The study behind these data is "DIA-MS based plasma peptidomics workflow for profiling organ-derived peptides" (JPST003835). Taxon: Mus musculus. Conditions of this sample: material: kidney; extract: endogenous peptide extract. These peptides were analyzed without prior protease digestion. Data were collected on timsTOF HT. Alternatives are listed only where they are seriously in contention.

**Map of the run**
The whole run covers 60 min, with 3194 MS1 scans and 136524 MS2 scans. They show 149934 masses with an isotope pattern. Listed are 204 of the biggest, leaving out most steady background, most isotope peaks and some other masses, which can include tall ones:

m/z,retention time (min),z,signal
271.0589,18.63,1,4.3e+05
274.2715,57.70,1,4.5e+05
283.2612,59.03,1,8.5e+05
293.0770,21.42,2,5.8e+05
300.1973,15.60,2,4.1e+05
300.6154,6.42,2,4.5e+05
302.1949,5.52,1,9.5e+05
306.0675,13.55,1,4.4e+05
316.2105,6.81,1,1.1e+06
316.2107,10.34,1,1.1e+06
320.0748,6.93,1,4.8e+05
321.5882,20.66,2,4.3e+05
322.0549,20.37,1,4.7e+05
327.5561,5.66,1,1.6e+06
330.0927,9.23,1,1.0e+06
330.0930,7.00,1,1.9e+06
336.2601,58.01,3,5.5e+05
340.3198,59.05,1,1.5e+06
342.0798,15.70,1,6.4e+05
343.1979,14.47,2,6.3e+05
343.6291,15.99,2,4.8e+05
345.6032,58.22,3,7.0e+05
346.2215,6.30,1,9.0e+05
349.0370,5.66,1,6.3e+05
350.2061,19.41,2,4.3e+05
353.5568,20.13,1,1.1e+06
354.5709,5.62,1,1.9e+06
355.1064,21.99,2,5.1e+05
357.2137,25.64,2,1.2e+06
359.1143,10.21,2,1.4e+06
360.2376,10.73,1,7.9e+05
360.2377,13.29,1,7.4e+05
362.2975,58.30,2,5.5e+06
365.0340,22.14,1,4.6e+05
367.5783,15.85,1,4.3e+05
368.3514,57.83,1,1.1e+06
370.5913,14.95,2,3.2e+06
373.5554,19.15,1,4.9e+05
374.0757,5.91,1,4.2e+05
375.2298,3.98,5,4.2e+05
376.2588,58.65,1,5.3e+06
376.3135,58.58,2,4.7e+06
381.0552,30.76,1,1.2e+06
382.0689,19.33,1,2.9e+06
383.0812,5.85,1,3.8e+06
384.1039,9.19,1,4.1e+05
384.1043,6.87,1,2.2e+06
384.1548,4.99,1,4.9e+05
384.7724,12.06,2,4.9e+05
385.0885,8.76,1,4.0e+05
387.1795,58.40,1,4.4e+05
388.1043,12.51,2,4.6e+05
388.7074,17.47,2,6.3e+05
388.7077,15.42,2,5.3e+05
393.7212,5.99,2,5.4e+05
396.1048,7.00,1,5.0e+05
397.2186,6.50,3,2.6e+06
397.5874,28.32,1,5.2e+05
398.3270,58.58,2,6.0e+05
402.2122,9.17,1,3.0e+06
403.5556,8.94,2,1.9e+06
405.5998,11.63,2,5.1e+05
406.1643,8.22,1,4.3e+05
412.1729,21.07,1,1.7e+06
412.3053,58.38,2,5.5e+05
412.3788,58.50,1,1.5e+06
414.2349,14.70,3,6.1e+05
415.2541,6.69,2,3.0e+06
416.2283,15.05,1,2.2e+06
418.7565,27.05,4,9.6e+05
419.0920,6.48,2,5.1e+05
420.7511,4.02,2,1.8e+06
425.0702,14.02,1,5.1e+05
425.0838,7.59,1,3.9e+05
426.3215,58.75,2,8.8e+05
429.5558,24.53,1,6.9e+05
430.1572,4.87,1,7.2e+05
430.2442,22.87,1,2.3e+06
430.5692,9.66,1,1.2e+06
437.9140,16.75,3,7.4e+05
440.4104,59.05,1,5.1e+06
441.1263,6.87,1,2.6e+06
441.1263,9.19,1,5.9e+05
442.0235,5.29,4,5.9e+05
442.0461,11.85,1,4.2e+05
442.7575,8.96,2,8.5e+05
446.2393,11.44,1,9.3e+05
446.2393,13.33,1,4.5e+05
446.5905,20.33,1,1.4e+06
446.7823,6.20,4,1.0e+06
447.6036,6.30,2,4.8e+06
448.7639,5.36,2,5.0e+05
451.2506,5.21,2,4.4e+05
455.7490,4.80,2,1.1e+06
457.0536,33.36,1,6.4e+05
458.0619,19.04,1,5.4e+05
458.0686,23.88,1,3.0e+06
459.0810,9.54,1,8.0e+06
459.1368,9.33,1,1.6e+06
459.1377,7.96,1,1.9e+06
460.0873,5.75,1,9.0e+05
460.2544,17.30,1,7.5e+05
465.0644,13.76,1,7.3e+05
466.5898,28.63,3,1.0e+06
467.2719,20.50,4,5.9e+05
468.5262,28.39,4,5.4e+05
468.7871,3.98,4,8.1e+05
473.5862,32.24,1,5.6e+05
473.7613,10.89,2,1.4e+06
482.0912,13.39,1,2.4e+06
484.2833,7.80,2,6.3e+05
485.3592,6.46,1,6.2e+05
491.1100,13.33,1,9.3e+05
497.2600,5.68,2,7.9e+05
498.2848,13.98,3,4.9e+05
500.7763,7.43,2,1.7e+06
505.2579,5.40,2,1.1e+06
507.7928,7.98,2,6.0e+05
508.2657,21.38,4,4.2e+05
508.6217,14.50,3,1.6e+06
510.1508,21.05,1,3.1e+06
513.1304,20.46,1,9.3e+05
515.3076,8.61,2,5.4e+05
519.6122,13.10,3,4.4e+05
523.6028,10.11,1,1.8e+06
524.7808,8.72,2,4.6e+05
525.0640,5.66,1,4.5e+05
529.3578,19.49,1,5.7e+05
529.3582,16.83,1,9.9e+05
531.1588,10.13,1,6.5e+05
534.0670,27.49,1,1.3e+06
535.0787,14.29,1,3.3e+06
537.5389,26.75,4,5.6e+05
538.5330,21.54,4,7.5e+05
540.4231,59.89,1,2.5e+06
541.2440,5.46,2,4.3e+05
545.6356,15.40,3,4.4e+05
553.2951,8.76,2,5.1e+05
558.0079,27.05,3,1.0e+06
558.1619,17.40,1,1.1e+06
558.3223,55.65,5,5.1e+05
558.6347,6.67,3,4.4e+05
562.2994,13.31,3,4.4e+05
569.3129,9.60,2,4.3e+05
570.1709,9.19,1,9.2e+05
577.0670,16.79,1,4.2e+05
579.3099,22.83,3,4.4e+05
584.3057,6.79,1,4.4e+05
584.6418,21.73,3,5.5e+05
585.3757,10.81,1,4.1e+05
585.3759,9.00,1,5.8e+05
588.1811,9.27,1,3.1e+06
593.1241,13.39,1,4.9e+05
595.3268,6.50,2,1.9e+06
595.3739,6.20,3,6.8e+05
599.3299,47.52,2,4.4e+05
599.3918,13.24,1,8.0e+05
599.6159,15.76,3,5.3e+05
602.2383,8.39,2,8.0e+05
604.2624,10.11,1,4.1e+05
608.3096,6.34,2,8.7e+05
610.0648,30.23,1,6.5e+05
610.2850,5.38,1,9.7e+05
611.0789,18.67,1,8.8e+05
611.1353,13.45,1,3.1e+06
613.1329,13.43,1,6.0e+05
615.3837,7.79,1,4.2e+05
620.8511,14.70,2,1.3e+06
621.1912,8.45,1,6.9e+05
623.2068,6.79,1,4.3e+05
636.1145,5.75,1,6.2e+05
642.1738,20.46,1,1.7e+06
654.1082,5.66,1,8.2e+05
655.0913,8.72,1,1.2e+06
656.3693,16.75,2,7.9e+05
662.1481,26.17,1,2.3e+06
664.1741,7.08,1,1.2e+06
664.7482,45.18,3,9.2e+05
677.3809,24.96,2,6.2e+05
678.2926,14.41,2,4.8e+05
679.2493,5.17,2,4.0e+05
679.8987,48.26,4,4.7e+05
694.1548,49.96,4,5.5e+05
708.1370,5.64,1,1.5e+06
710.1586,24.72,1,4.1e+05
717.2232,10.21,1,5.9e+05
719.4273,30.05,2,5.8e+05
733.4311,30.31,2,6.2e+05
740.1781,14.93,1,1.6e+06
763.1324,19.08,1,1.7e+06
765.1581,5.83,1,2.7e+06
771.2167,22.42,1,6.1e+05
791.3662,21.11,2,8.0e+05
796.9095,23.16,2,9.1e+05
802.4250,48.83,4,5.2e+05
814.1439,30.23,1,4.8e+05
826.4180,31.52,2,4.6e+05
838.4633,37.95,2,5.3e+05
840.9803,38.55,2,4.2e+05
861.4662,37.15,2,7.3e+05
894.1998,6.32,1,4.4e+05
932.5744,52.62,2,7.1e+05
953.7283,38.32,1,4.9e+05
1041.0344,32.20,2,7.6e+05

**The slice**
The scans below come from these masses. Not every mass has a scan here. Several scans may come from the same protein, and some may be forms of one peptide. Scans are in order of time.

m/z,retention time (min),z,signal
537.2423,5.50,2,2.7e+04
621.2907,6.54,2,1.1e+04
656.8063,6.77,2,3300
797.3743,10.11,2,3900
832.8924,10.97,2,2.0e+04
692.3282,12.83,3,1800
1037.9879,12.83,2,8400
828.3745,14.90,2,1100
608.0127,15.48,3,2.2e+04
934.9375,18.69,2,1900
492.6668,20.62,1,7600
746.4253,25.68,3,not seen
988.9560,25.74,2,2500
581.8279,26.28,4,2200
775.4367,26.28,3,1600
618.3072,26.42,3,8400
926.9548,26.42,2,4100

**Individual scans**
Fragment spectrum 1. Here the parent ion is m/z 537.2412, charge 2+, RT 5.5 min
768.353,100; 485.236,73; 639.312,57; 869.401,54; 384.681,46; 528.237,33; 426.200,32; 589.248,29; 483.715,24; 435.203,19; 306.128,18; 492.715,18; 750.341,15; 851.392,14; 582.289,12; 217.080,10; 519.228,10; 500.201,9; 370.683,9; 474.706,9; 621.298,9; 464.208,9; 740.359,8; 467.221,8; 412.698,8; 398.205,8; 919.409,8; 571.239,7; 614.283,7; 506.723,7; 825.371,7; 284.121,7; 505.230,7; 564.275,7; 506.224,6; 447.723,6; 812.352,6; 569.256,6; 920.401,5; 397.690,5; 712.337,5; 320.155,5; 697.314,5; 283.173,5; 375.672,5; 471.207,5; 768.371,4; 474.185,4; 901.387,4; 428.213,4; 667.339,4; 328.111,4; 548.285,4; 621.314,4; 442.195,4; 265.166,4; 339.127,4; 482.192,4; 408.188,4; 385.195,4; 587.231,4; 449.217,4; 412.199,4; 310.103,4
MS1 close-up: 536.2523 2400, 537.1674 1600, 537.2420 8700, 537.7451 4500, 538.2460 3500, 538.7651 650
Assignment: GPKDSPGETDA, probability 99%
What each peak is: 217.080 is internal-TD; 265.166 is b3-H2O; 283.173 is b3; 306.128 is y3; 320.155 is b7²⁺; 375.672 is b8-H2O²⁺; 384.681 is b8²⁺; 398.205 is b4; 426.200 is b9-H2O²⁺; 428.213 is internal-PKDS; 435.203 is b9²⁺; 467.221 is b5-H2O; 474.185 is y5-H2O; 483.715 is b10-H2O²⁺; 485.236 is b5; 492.715 is b10²⁺; 500.201 is internal-PGETD; 528.237 is precursor-H2O²⁺; 564.275 is b6-H2O; 571.239 is y6-H2O; 582.289 is b6; 589.248 is y6; 621.298 is b7-H2O; 639.312 is b7; 740.359 is a8; 750.341 is b8-H2O; 768.353 is b8; 851.392 is b9-H2O; 869.401 is b9; 901.387 is y9-H2O; 919.409 is y9

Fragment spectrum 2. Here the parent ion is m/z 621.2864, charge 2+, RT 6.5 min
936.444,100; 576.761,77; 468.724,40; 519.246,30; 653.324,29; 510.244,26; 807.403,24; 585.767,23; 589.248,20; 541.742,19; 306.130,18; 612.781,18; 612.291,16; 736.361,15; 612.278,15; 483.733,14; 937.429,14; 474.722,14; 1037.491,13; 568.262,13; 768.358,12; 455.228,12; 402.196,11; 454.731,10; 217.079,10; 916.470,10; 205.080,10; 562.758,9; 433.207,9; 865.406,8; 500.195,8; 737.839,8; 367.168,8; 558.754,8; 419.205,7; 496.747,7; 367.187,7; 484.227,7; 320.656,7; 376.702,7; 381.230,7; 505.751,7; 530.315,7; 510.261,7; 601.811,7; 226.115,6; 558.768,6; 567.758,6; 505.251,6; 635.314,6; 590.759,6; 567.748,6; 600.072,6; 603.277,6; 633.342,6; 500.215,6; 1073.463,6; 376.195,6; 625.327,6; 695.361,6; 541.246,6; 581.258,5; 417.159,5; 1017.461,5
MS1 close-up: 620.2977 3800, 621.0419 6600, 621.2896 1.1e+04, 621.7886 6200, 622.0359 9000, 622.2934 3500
Against scan 1, this peptide measures about 168.09 Da heavier. The peaks in common include that scan's y3 and y6. Shifted by that mass, divided by the ion's charge: that scan's b5 to 653.324 (b7 here), b7 to 807.403 (b9 here), b8 to 936.444 (b10 here), b8²⁺ to 468.724 (b10²⁺ here), b9 to 1037.491 (b11 here).
Assignment: APGPKDSPGETDA, probability 99%
What each peak is: 205.080 is y2; 217.079 is internal-TD; 226.115 is b3; 306.130 is y3; 367.187 is b8-NH3²⁺; 417.159 is y4-H2O; 468.724 is b10²⁺; 500.195 is internal-PGETD; 500.215 is y10-NH3²⁺; 510.244 is b11-H2O²⁺; 519.246 is b11²⁺; 567.758 is b12-H2O²⁺; 576.761 is b12²⁺; 585.767 is y12²⁺; 589.248 is y6; 612.278 is precursor-H2O²⁺; 612.781 is precursor-NH3²⁺; 625.327 is a7; 635.314 is b7-H2O; 653.324 is b7; 807.403 is b9; 936.444 is b10; 1037.491 is b11; 1073.463 is y11

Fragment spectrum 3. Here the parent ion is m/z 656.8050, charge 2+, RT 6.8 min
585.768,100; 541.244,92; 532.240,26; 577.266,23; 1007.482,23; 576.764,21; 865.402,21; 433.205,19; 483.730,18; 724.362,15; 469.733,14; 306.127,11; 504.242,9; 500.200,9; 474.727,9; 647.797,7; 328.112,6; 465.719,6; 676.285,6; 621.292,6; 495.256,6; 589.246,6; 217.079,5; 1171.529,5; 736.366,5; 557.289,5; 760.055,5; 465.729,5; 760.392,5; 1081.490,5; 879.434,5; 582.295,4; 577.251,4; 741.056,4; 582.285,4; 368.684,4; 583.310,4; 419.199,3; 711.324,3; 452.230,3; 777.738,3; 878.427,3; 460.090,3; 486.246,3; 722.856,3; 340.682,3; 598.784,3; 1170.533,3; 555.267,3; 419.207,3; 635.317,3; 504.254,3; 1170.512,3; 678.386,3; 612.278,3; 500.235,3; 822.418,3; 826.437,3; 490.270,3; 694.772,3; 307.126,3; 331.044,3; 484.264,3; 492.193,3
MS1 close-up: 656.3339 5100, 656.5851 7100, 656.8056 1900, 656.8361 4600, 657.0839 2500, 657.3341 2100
Compared with scan 2, this peptide measures about 71.04 Da heavier. Shared peaks include that scan's y3, y6 and y12²⁺. Shifted by that mass, divided by the ion's charge: that scan's b7 to 724.362 (b8 here), b9 to 878.427 (b10 here), b10 to 1007.482 (b11 here), b10²⁺ to 504.242 (b11²⁺ here), b12²⁺ to 612.278 (b13²⁺ here).
Assignment: AAPGPKDSPGETDA, probability 99%
What each peak is: 306.127 is y3; 492.193 is y5; 495.256 is internal-PGPKD; 500.200 is internal-PGETD; 504.242 is b11²⁺; 576.764 is y12-H2O²⁺; 577.251 is y12-NH3²⁺; 577.266 is y12-H2O²⁺ M+1; 582.285 is internal-PGPKDS; 585.768 is y12²⁺; 589.246 is y6; 612.278 is b13²⁺; 621.292 is y13²⁺; 647.797 is precursor-H2O²⁺; 676.285 is y7; 724.362 is b8; 878.427 is b10; 1007.482 is b11; 1170.533 is y12

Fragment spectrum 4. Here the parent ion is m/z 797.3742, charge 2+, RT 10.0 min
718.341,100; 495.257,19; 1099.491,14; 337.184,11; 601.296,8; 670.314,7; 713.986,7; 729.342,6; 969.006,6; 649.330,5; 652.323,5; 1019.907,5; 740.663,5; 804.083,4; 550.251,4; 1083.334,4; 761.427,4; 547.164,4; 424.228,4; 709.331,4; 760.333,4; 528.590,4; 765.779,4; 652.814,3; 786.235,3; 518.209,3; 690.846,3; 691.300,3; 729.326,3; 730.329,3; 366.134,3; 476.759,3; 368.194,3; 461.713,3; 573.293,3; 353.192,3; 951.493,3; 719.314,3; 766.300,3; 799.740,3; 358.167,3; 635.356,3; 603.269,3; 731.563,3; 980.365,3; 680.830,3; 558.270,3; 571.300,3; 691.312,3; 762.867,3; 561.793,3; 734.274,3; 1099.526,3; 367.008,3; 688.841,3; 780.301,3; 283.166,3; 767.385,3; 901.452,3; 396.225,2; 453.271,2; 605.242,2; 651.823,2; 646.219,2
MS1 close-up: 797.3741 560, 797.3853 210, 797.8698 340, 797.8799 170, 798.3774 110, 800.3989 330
Assignment: ASPPAAPGPKDSPGETD, probability 90%
What each peak is: 495.257 is b6; 518.209 is y5; 550.251 is y11²⁺; 605.242 is y6; 649.330 is b8; 709.331 is y15-H2O²⁺; 718.341 is y15²⁺; 1099.491 is y11

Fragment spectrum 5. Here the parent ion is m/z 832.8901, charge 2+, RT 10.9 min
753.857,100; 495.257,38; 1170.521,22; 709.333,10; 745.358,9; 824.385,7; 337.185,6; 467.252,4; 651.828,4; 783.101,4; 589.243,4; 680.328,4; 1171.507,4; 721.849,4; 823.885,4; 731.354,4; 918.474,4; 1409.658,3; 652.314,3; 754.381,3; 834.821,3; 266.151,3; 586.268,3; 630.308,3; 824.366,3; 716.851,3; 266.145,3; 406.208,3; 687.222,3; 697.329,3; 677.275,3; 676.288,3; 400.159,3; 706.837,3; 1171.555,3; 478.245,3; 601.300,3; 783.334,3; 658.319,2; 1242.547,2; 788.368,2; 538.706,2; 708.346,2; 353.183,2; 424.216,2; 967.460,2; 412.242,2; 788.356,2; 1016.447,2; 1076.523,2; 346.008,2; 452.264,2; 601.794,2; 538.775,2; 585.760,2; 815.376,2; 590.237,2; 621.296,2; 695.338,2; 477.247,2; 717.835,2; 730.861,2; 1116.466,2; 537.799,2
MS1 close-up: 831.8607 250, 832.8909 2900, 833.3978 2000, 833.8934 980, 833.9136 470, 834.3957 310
Compared with scan 4, the neutral mass is about 71.03 Da heavier. The peaks in common include scan 4's b6. Shifted by that mass, divided by the ion's charge: that scan's y5 to 589.243 (y6 here), y6 to 676.288 (y7 here), y11 to 1170.521 (y12 here), y11²⁺ to 585.760 (y12²⁺ here), y15²⁺ to 753.857 (y16²⁺ here).
Assignment: ASPPAAPGPKDSPGETDA, probability 99%
What each peak is: 266.151 is internal-PPA; 337.185 is internal-PPAA; 353.183 is b4; 406.208 is b5-H2O; 424.216 is b5; 477.247 is b6-H2O; 495.257 is b6; 538.775 is b12²⁺; 585.760 is y12²⁺; 589.243 is y6; 621.296 is y13²⁺; 676.288 is y7; 680.328 is b15²⁺; 721.849 is b16-H2O²⁺; 730.861 is b16²⁺; 745.358 is y16-NH3²⁺; 753.857 is y16²⁺; 788.368 is b17²⁺; 823.885 is precursor-H2O²⁺; 824.385 is precursor-NH3²⁺; 1016.447 is y10; 1076.523 is b12; 1170.521 is y12; 1409.658 is y15

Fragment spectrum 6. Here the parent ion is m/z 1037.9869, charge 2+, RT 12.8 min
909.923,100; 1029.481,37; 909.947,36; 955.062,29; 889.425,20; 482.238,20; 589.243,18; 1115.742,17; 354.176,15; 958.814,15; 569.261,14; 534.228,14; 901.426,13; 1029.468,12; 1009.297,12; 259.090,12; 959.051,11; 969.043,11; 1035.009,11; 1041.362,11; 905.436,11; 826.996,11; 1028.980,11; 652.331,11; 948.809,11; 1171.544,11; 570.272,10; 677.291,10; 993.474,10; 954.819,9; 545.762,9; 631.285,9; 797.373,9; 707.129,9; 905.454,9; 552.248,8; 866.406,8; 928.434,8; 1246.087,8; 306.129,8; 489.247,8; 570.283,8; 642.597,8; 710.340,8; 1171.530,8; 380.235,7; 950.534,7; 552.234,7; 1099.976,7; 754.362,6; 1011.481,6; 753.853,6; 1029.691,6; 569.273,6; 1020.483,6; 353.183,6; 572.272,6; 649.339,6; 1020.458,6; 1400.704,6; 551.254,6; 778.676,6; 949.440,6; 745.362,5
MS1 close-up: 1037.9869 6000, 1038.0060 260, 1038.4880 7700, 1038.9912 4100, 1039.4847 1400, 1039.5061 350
Against scan 5, this peptide measures about 410.19 Da heavier. Recurring here: scan 5's y6 and y16²⁺. Moved by the same mass, divided by the ion's charge: scan 5's b6 to 905.454 (b10 here), b17²⁺ to 993.474 (b21²⁺ here).
Assignment: QQPGASPPAAPGPKDSPGETDA, probability 90%
What each peak is: 306.129 is y3; 353.183 is internal-ASPP; 354.176 is b3; 482.238 is b5; 551.254 is b6-H2O; 552.234 is b6-NH3; 569.273 is b6; 589.243 is y6; 745.362 is b8-H2O; 753.853 is y16²⁺; 754.362 is y16²⁺ M+1; 797.373 is y17²⁺; 901.426 is y20-NH3²⁺; 905.454 is b10; 909.923 is y20²⁺; 993.474 is b21²⁺; 1028.980 is precursor-H2O²⁺; 1029.468 is precursor-NH3²⁺

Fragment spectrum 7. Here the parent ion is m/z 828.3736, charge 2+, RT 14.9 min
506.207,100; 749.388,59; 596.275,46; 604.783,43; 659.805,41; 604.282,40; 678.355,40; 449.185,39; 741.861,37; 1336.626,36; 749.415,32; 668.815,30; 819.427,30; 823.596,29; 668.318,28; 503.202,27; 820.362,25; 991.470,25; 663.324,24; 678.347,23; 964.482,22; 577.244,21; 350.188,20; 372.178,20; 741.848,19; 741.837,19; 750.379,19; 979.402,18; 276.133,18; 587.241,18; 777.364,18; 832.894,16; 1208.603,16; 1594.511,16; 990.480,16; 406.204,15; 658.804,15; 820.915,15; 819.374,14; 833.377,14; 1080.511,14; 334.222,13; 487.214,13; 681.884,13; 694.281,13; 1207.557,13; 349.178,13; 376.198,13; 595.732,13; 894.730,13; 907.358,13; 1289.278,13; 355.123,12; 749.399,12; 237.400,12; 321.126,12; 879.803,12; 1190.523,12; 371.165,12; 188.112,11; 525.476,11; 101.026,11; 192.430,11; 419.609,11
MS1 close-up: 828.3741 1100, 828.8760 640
Assignment: [Acetyl]-MFQGADSQAGKSGSRS, probability 99%
What each peak is: 321.126 is b2; 349.178 is y3; 406.204 is y4; 449.185 is b3; 506.207 is b4; 577.244 is b5; 604.282 is y13²⁺; 604.783 is y13²⁺ M+1; 659.805 is y14-NH3²⁺; 668.318 is y14²⁺; 668.815 is y14²⁺ M+1; 678.355 is y7; 741.848 is y15²⁺; 749.388 is y8; 819.374 is precursor-H2O²⁺; 907.358 is b8; 964.482 is y10; 1190.523 is y13-NH3; 1207.557 is y13

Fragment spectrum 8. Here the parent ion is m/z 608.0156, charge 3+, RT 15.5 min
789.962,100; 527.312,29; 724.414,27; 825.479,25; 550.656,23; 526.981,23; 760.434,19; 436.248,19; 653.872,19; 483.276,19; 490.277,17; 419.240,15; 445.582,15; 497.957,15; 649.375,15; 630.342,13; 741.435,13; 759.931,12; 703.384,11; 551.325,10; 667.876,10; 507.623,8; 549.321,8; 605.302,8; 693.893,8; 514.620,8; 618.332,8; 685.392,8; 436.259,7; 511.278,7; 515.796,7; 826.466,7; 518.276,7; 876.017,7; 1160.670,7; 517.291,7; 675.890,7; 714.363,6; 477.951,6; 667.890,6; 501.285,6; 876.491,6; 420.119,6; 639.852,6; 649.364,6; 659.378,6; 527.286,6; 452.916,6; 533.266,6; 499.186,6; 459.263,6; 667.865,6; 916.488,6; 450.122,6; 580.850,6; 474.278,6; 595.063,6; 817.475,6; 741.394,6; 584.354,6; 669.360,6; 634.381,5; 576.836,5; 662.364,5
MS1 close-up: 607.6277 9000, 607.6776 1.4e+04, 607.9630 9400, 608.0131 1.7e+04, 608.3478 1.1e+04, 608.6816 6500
Assignment: ATAPLAHPNKPKDHVLL, probability 90%
What each peak is: 419.240 is internal-PLAH; 436.259 is b5-H2O; 501.285 is b10²⁺; 526.981 is y14³⁺; 527.312 is y14³⁺ M+1; 550.656 is y15³⁺; 580.850 is y10²⁺; 630.342 is internal-PLAHPN; 649.375 is y11²⁺; 662.364 is b7; 675.890 is y12-H2O²⁺; 741.435 is y13²⁺; 789.962 is y14²⁺; 825.479 is y15²⁺; 876.017 is y16²⁺; 1160.670 is y10

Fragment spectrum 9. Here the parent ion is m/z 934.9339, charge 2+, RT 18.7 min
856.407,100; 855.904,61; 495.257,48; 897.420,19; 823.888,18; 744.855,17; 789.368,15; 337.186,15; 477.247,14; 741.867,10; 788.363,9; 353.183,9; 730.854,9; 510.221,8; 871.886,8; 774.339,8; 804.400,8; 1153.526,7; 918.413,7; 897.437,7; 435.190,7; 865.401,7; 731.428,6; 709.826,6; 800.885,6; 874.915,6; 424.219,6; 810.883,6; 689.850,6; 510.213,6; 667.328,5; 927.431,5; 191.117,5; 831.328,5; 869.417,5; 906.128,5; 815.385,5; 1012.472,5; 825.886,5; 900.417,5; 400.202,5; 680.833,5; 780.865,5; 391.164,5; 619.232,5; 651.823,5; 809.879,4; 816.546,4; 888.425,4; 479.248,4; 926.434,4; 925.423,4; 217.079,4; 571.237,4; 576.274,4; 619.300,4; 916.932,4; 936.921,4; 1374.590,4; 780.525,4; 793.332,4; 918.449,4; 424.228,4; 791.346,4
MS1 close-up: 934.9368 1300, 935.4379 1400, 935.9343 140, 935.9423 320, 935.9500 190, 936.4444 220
Compared with scan 5, this peptide measures about 204.09 Da heavier. The peaks in common include that scan's b4, b5, b6, b16²⁺ and b17²⁺. Moved by the same mass, divided by the ion's charge: scan 5's y6 to 793.332 (y8 here), y16²⁺ to 855.904 (y18²⁺ here).
Assignment: ASPPAAPGPKDSPGETDAFG, probability 99%
What each peak is: 337.186 is internal-PPAA; 353.183 is b4; 391.164 is y4-H2O; 424.219 is b5; 435.190 is internal-TDAF; 477.247 is b6-H2O; 495.257 is b6; 510.221 is y5; 571.237 is internal-PGETDA; 730.854 is b16²⁺; 788.363 is b17²⁺; 793.332 is y8; 815.385 is b18-NH3²⁺; 823.888 is b18²⁺; 855.904 is y18²⁺; 856.407 is y18²⁺ M+1; 888.425 is b19-H2O²⁺; 897.420 is b19²⁺; 926.434 is precursor-NH3²⁺

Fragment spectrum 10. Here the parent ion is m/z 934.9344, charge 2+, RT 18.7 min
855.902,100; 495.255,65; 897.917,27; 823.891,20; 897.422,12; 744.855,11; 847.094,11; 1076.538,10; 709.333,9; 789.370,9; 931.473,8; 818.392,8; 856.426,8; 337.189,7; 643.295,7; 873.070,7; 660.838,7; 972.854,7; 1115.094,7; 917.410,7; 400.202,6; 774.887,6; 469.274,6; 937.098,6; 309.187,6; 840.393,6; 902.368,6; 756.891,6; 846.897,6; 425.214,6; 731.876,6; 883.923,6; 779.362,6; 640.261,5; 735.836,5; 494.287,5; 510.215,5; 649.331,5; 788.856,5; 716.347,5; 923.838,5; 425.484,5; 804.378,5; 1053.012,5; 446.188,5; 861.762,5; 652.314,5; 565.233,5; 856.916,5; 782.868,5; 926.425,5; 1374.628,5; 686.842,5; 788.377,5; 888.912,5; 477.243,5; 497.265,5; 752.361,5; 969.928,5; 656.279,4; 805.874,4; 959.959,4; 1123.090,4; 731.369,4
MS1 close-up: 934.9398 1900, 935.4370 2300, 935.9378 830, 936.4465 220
The same precursor as scan 9 and at about the same time. Recurring here: that scan's b6, b17²⁺, b18²⁺, b19²⁺, y5 and y18²⁺.
Assignment: ASPPAAPGPKDSPGETDAFG, probability 90%
What each peak is: 337.189 is internal-PPAA; 477.243 is b6-H2O; 495.255 is b6; 510.215 is y5; 649.331 is b8; 779.362 is b17-H2O²⁺; 788.377 is b17²⁺; 823.891 is b18²⁺; 846.897 is y18-H2O²⁺; 855.902 is y18²⁺; 888.912 is b19-NH3²⁺; 897.422 is b19²⁺; 926.425 is precursor-NH3²⁺; 1076.538 is b12; 1374.628 is y14

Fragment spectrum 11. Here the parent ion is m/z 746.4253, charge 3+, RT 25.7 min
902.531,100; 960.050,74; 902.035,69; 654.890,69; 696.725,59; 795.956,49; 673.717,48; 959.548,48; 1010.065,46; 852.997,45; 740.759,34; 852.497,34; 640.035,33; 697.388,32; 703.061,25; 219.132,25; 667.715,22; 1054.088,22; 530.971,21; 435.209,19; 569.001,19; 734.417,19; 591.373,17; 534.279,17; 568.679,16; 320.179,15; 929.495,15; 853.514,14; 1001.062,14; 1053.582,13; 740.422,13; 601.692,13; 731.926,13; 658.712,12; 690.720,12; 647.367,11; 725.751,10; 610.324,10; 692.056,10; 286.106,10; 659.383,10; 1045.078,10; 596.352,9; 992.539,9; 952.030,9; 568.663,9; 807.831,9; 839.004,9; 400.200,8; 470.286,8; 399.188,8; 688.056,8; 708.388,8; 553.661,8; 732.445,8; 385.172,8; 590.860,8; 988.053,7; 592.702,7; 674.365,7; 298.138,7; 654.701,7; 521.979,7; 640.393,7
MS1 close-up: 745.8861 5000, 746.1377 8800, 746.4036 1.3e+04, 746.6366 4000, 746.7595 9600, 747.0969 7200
Assignment: AIDKRKQVLQQPGQLVDTSL, probability 99%
What each peak is: 219.132 is y2; 320.179 is y3; 435.209 is y4; 470.286 is b8²⁺; 534.279 is y5; 590.860 is b10²⁺; 647.367 is y6; 654.890 is b11²⁺; 731.926 is b13²⁺; 740.422 is precursor-H2O³⁺; 740.759 is precursor-NH3³⁺; 795.956 is b14²⁺; 852.497 is b15²⁺; 852.997 is b15²⁺ M+1; 902.035 is b16²⁺; 902.531 is b16²⁺ M+1; 929.495 is y9; 959.548 is b17²⁺; 960.050 is b17²⁺ M+1; 1001.062 is b18-H2O²⁺; 1010.065 is b18²⁺; 1045.078 is b19-NH3²⁺; 1053.582 is b19²⁺; 1054.088 is b19²⁺ M+1

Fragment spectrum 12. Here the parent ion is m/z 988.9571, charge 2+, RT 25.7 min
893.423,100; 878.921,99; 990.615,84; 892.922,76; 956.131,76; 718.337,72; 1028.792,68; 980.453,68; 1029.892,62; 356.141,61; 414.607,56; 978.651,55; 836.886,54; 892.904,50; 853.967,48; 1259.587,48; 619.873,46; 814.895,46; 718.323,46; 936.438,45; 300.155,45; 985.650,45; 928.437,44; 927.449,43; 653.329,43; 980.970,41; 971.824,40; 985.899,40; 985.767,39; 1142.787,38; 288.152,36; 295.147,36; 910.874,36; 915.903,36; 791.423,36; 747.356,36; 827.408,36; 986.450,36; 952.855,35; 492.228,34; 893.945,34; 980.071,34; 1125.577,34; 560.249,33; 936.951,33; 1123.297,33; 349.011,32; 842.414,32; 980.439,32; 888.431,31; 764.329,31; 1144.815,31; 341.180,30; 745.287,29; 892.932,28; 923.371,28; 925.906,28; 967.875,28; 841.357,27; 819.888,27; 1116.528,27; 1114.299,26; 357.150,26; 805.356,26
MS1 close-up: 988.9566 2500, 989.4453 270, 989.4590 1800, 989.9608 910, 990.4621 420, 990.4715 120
Assignment: KPPGGESSDLFGSPEEGISS, probability 90%
What each peak is: 288.152 is y3-H2O; 492.228 is y5; 653.329 is b7; 718.323 is y7; 805.356 is y8; 892.922 is b18²⁺; 893.423 is b18²⁺ M+1; 936.438 is b19²⁺; 980.439 is precursor-NH3²⁺; 1259.587 is b13

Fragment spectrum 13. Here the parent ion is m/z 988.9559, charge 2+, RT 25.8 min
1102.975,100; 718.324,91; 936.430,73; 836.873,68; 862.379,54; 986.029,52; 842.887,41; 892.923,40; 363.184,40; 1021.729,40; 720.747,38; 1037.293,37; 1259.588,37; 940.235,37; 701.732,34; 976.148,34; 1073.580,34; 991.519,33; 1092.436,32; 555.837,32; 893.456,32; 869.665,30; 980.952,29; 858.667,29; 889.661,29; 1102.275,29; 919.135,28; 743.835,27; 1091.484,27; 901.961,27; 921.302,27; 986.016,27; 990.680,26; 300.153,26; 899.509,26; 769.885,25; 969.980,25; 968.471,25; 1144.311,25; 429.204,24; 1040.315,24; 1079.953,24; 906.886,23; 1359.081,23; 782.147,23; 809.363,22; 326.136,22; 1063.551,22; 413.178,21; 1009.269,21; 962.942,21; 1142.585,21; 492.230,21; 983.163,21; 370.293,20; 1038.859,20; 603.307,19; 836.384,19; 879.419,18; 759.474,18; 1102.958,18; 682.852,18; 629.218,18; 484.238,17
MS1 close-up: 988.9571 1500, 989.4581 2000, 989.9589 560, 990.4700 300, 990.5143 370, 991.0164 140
The same precursor as scan 12 and at about the same time. Shared peaks include scan 12's b13, b18²⁺, b19²⁺, y5 and y7.
Assignment: KPPGGESSDLFGSPEEGISS, probability 90%
What each peak is: 300.153 is internal-EGI; 363.184 is y4; 492.230 is y5; 718.324 is y7; 836.384 is b17²⁺; 862.379 is y9; 892.923 is b18²⁺; 936.430 is b19²⁺; 968.471 is b10; 1259.588 is b13

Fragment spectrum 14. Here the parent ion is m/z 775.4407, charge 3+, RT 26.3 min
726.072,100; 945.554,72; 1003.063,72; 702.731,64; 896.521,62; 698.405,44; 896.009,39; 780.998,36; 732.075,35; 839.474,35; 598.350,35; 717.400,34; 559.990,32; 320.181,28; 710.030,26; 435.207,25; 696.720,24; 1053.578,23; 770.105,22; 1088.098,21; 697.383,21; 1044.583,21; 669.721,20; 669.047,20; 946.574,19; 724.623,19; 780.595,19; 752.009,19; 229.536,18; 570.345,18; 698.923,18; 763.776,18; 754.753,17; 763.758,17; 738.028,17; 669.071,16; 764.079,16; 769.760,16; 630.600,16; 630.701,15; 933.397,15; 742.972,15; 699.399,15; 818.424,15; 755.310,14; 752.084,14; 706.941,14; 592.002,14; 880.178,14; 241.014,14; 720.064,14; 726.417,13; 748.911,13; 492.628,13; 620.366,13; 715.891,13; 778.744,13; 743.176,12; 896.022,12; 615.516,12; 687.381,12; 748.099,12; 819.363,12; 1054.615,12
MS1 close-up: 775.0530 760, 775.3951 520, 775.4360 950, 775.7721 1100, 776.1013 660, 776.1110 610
Relative to scan 11, this peptide measures about 87.05 Da heavier. The peaks in common include scan 11's y3 and y4. Moved by the same mass, divided by the ion's charge: scan 11's b11²⁺ to 698.405 (b12²⁺ here), b14²⁺ to 839.474 (b15²⁺ here), b15²⁺ to 896.009 (b16²⁺ here), b16²⁺ to 945.554 (b17²⁺ here), b17²⁺ to 1003.063 (b18²⁺ here).
Assignment: SAIDKRKQVLQQPGQLVDTSL, probability 90%
What each peak is: 320.181 is y3; 435.207 is y4; 570.345 is b10²⁺; 698.405 is b12²⁺; 769.760 is precursor-NH3³⁺; 839.474 is b15²⁺; 896.009 is b16²⁺; 896.521 is y16-H2O²⁺; 945.554 is b17²⁺; 1003.063 is b18²⁺; 1044.583 is b19-H2O²⁺; 1053.578 is b19²⁺; 1088.098 is b20-H2O²⁺

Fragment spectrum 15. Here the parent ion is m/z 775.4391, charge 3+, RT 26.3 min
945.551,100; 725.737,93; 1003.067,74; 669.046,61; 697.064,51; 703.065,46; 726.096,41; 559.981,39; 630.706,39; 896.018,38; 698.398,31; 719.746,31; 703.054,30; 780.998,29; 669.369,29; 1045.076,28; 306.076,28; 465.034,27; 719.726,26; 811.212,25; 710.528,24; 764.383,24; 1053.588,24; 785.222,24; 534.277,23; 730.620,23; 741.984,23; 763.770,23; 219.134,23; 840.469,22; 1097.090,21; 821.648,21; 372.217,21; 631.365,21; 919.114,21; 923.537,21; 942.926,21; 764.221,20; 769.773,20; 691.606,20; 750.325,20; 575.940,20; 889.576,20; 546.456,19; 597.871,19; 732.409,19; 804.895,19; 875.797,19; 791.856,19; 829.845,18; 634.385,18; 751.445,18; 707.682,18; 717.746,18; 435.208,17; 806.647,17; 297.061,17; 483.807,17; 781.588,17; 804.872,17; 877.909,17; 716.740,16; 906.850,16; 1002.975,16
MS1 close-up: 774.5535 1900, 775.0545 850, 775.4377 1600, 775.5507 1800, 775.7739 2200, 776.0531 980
Same precursor as scan 14 and at about the same time. Recurring here: that scan's b12²⁺, b16²⁺, b17²⁺, b18²⁺, b19²⁺ and y4.
Assignment: SAIDKRKQVLQQPGQLVDTSL, probability 90%
What each peak is: 219.134 is y2; 435.208 is y4; 534.277 is y5; 634.385 is b11²⁺; 698.398 is b12²⁺; 769.773 is precursor-NH3³⁺; 896.018 is b16²⁺; 945.551 is b17²⁺; 1003.067 is b18²⁺; 1045.076 is b19-NH3²⁺; 1053.588 is b19²⁺; 1097.090 is b20²⁺

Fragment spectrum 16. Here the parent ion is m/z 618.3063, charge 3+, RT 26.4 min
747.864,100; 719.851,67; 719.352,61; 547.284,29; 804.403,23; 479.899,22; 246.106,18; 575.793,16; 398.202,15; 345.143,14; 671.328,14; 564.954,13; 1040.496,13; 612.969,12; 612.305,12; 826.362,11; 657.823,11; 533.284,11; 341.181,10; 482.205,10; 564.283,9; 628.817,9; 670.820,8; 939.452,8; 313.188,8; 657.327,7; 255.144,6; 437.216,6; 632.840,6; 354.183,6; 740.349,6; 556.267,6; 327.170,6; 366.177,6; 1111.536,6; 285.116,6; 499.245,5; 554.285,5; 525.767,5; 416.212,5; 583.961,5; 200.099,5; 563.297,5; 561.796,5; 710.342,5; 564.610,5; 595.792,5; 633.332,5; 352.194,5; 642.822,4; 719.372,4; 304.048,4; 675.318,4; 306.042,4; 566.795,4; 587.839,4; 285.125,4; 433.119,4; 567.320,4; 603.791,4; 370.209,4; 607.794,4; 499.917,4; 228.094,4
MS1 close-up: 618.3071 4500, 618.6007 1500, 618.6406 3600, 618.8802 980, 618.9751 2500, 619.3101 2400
Assignment: SGTLGPGATATLGRMHYY, probability 99%
What each peak is: 228.094 is b3-H2O; 246.106 is b3; 341.181 is b4-H2O; 345.143 is y2; 398.202 is b5-H2O; 416.212 is b5; 482.205 is y3; 556.267 is y9²⁺; 612.305 is precursor-H2O³⁺; 670.820 is y12²⁺; 710.342 is y13-H2O²⁺; 719.352 is y13²⁺; 719.851 is y13²⁺ M+1; 747.864 is y14²⁺; 804.403 is y15²⁺; 826.362 is y6; 939.452 is y7; 1040.496 is y8; 1111.536 is y9

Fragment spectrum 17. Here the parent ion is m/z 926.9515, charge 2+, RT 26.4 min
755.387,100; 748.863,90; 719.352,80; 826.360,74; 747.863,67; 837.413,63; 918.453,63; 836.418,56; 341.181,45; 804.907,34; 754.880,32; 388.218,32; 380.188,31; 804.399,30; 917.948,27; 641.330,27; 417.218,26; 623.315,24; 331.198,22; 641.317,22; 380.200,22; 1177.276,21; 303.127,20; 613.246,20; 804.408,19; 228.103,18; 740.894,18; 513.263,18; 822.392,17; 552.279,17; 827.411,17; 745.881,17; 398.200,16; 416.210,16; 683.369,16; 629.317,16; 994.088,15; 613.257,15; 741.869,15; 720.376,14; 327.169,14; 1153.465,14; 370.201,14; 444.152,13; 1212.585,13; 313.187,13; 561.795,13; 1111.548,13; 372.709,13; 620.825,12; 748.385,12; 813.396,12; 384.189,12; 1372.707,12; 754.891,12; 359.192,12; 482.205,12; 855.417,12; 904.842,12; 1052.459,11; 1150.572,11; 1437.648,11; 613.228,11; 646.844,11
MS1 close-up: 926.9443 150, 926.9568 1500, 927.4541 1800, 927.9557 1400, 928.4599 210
Same neutral mass as scan 16, at another charge and at about the same time. The peaks in common include that scan's b5, y3, y6, y9, y13²⁺, y14²⁺ and y15²⁺.
Assignment: SGTLGPGATATLGRMHYY, probability 99%
What each peak is: 327.169 is internal-PGAT; 331.198 is a4; 341.181 is b4-H2O; 359.192 is b4; 388.218 is a5; 398.200 is b5-H2O; 416.210 is b5; 482.205 is y3; 513.263 is b6; 552.279 is b7-H2O; 613.246 is y4; 620.825 is b14²⁺; 623.315 is b8-H2O; 641.330 is b8; 719.352 is y13²⁺; 745.881 is b16-H2O²⁺; 747.863 is y14²⁺; 754.891 is b16²⁺; 804.408 is y15²⁺; 804.907 is y15²⁺ M+1; 813.396 is b10; 826.360 is y6; 827.411 is b17-H2O²⁺; 836.418 is b17²⁺; 917.948 is precursor-H2O²⁺; 918.453 is precursor-NH3²⁺; 1111.548 is y9; 1212.585 is y10

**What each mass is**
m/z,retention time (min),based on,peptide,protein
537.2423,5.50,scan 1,GPKDSPGETDA,Gls
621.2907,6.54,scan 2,APGPKDSPGETDA,Gls
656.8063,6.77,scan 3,AAPGPKDSPGETDA,Gls
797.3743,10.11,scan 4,ASPPAAPGPKDSPGETD,Gls
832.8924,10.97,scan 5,ASPPAAPGPKDSPGETDA,Gls
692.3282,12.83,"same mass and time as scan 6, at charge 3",QQPGASPPAAPGPKDSPGETDA,Gls
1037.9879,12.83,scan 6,QQPGASPPAAPGPKDSPGETDA,Gls
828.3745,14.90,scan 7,[Acetyl]-MFQGADSQAGKSGSRS,Jpt2
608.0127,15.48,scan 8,ATAPLAHPNKPKDHVLL,Jpt2
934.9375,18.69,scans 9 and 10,ASPPAAPGPKDSPGETDAFG,Gls
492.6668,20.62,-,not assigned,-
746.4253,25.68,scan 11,AIDKRKQVLQQPGQLVDTSL,Anks4b
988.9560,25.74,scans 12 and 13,KPPGGESSDLFGSPEEGISS,Jpt2
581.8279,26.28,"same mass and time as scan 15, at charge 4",SAIDKRKQVLQQPGQLVDTSL,Anks4b
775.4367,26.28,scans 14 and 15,SAIDKRKQVLQQPGQLVDTSL,Anks4b
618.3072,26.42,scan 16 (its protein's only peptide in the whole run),SGTLGPGATATLGRMHYY,Eva1b (rests on one peptide)
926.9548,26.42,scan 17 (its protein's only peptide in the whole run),SGTLGPGATATLGRMHYY,Eva1b (rests on one peptide)

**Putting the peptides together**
- Scans 1, 2, 3, 4, 5, 6, 9 and 10: 7 peptides of Glutaminase kidney isoform, mitochondrial (Gls, D3Z7P3). These scans cover residues 98-121 of its 674 residues.
- Scans 7, 8, 12 and 13: 3 peptides of Jupiter microtubule associated homolog 2 (Jpt2, Q6PGH2). These scans cover residues 1-16, 18-37 and 101-117 of its 190 residues.
- Scans 11, 14 and 15: 2 peptides of Ankyrin repeat and SAM domain-containing protein 4B (Anks4b, Q8K3X6). These scans cover residues 403-423 of its 423 residues.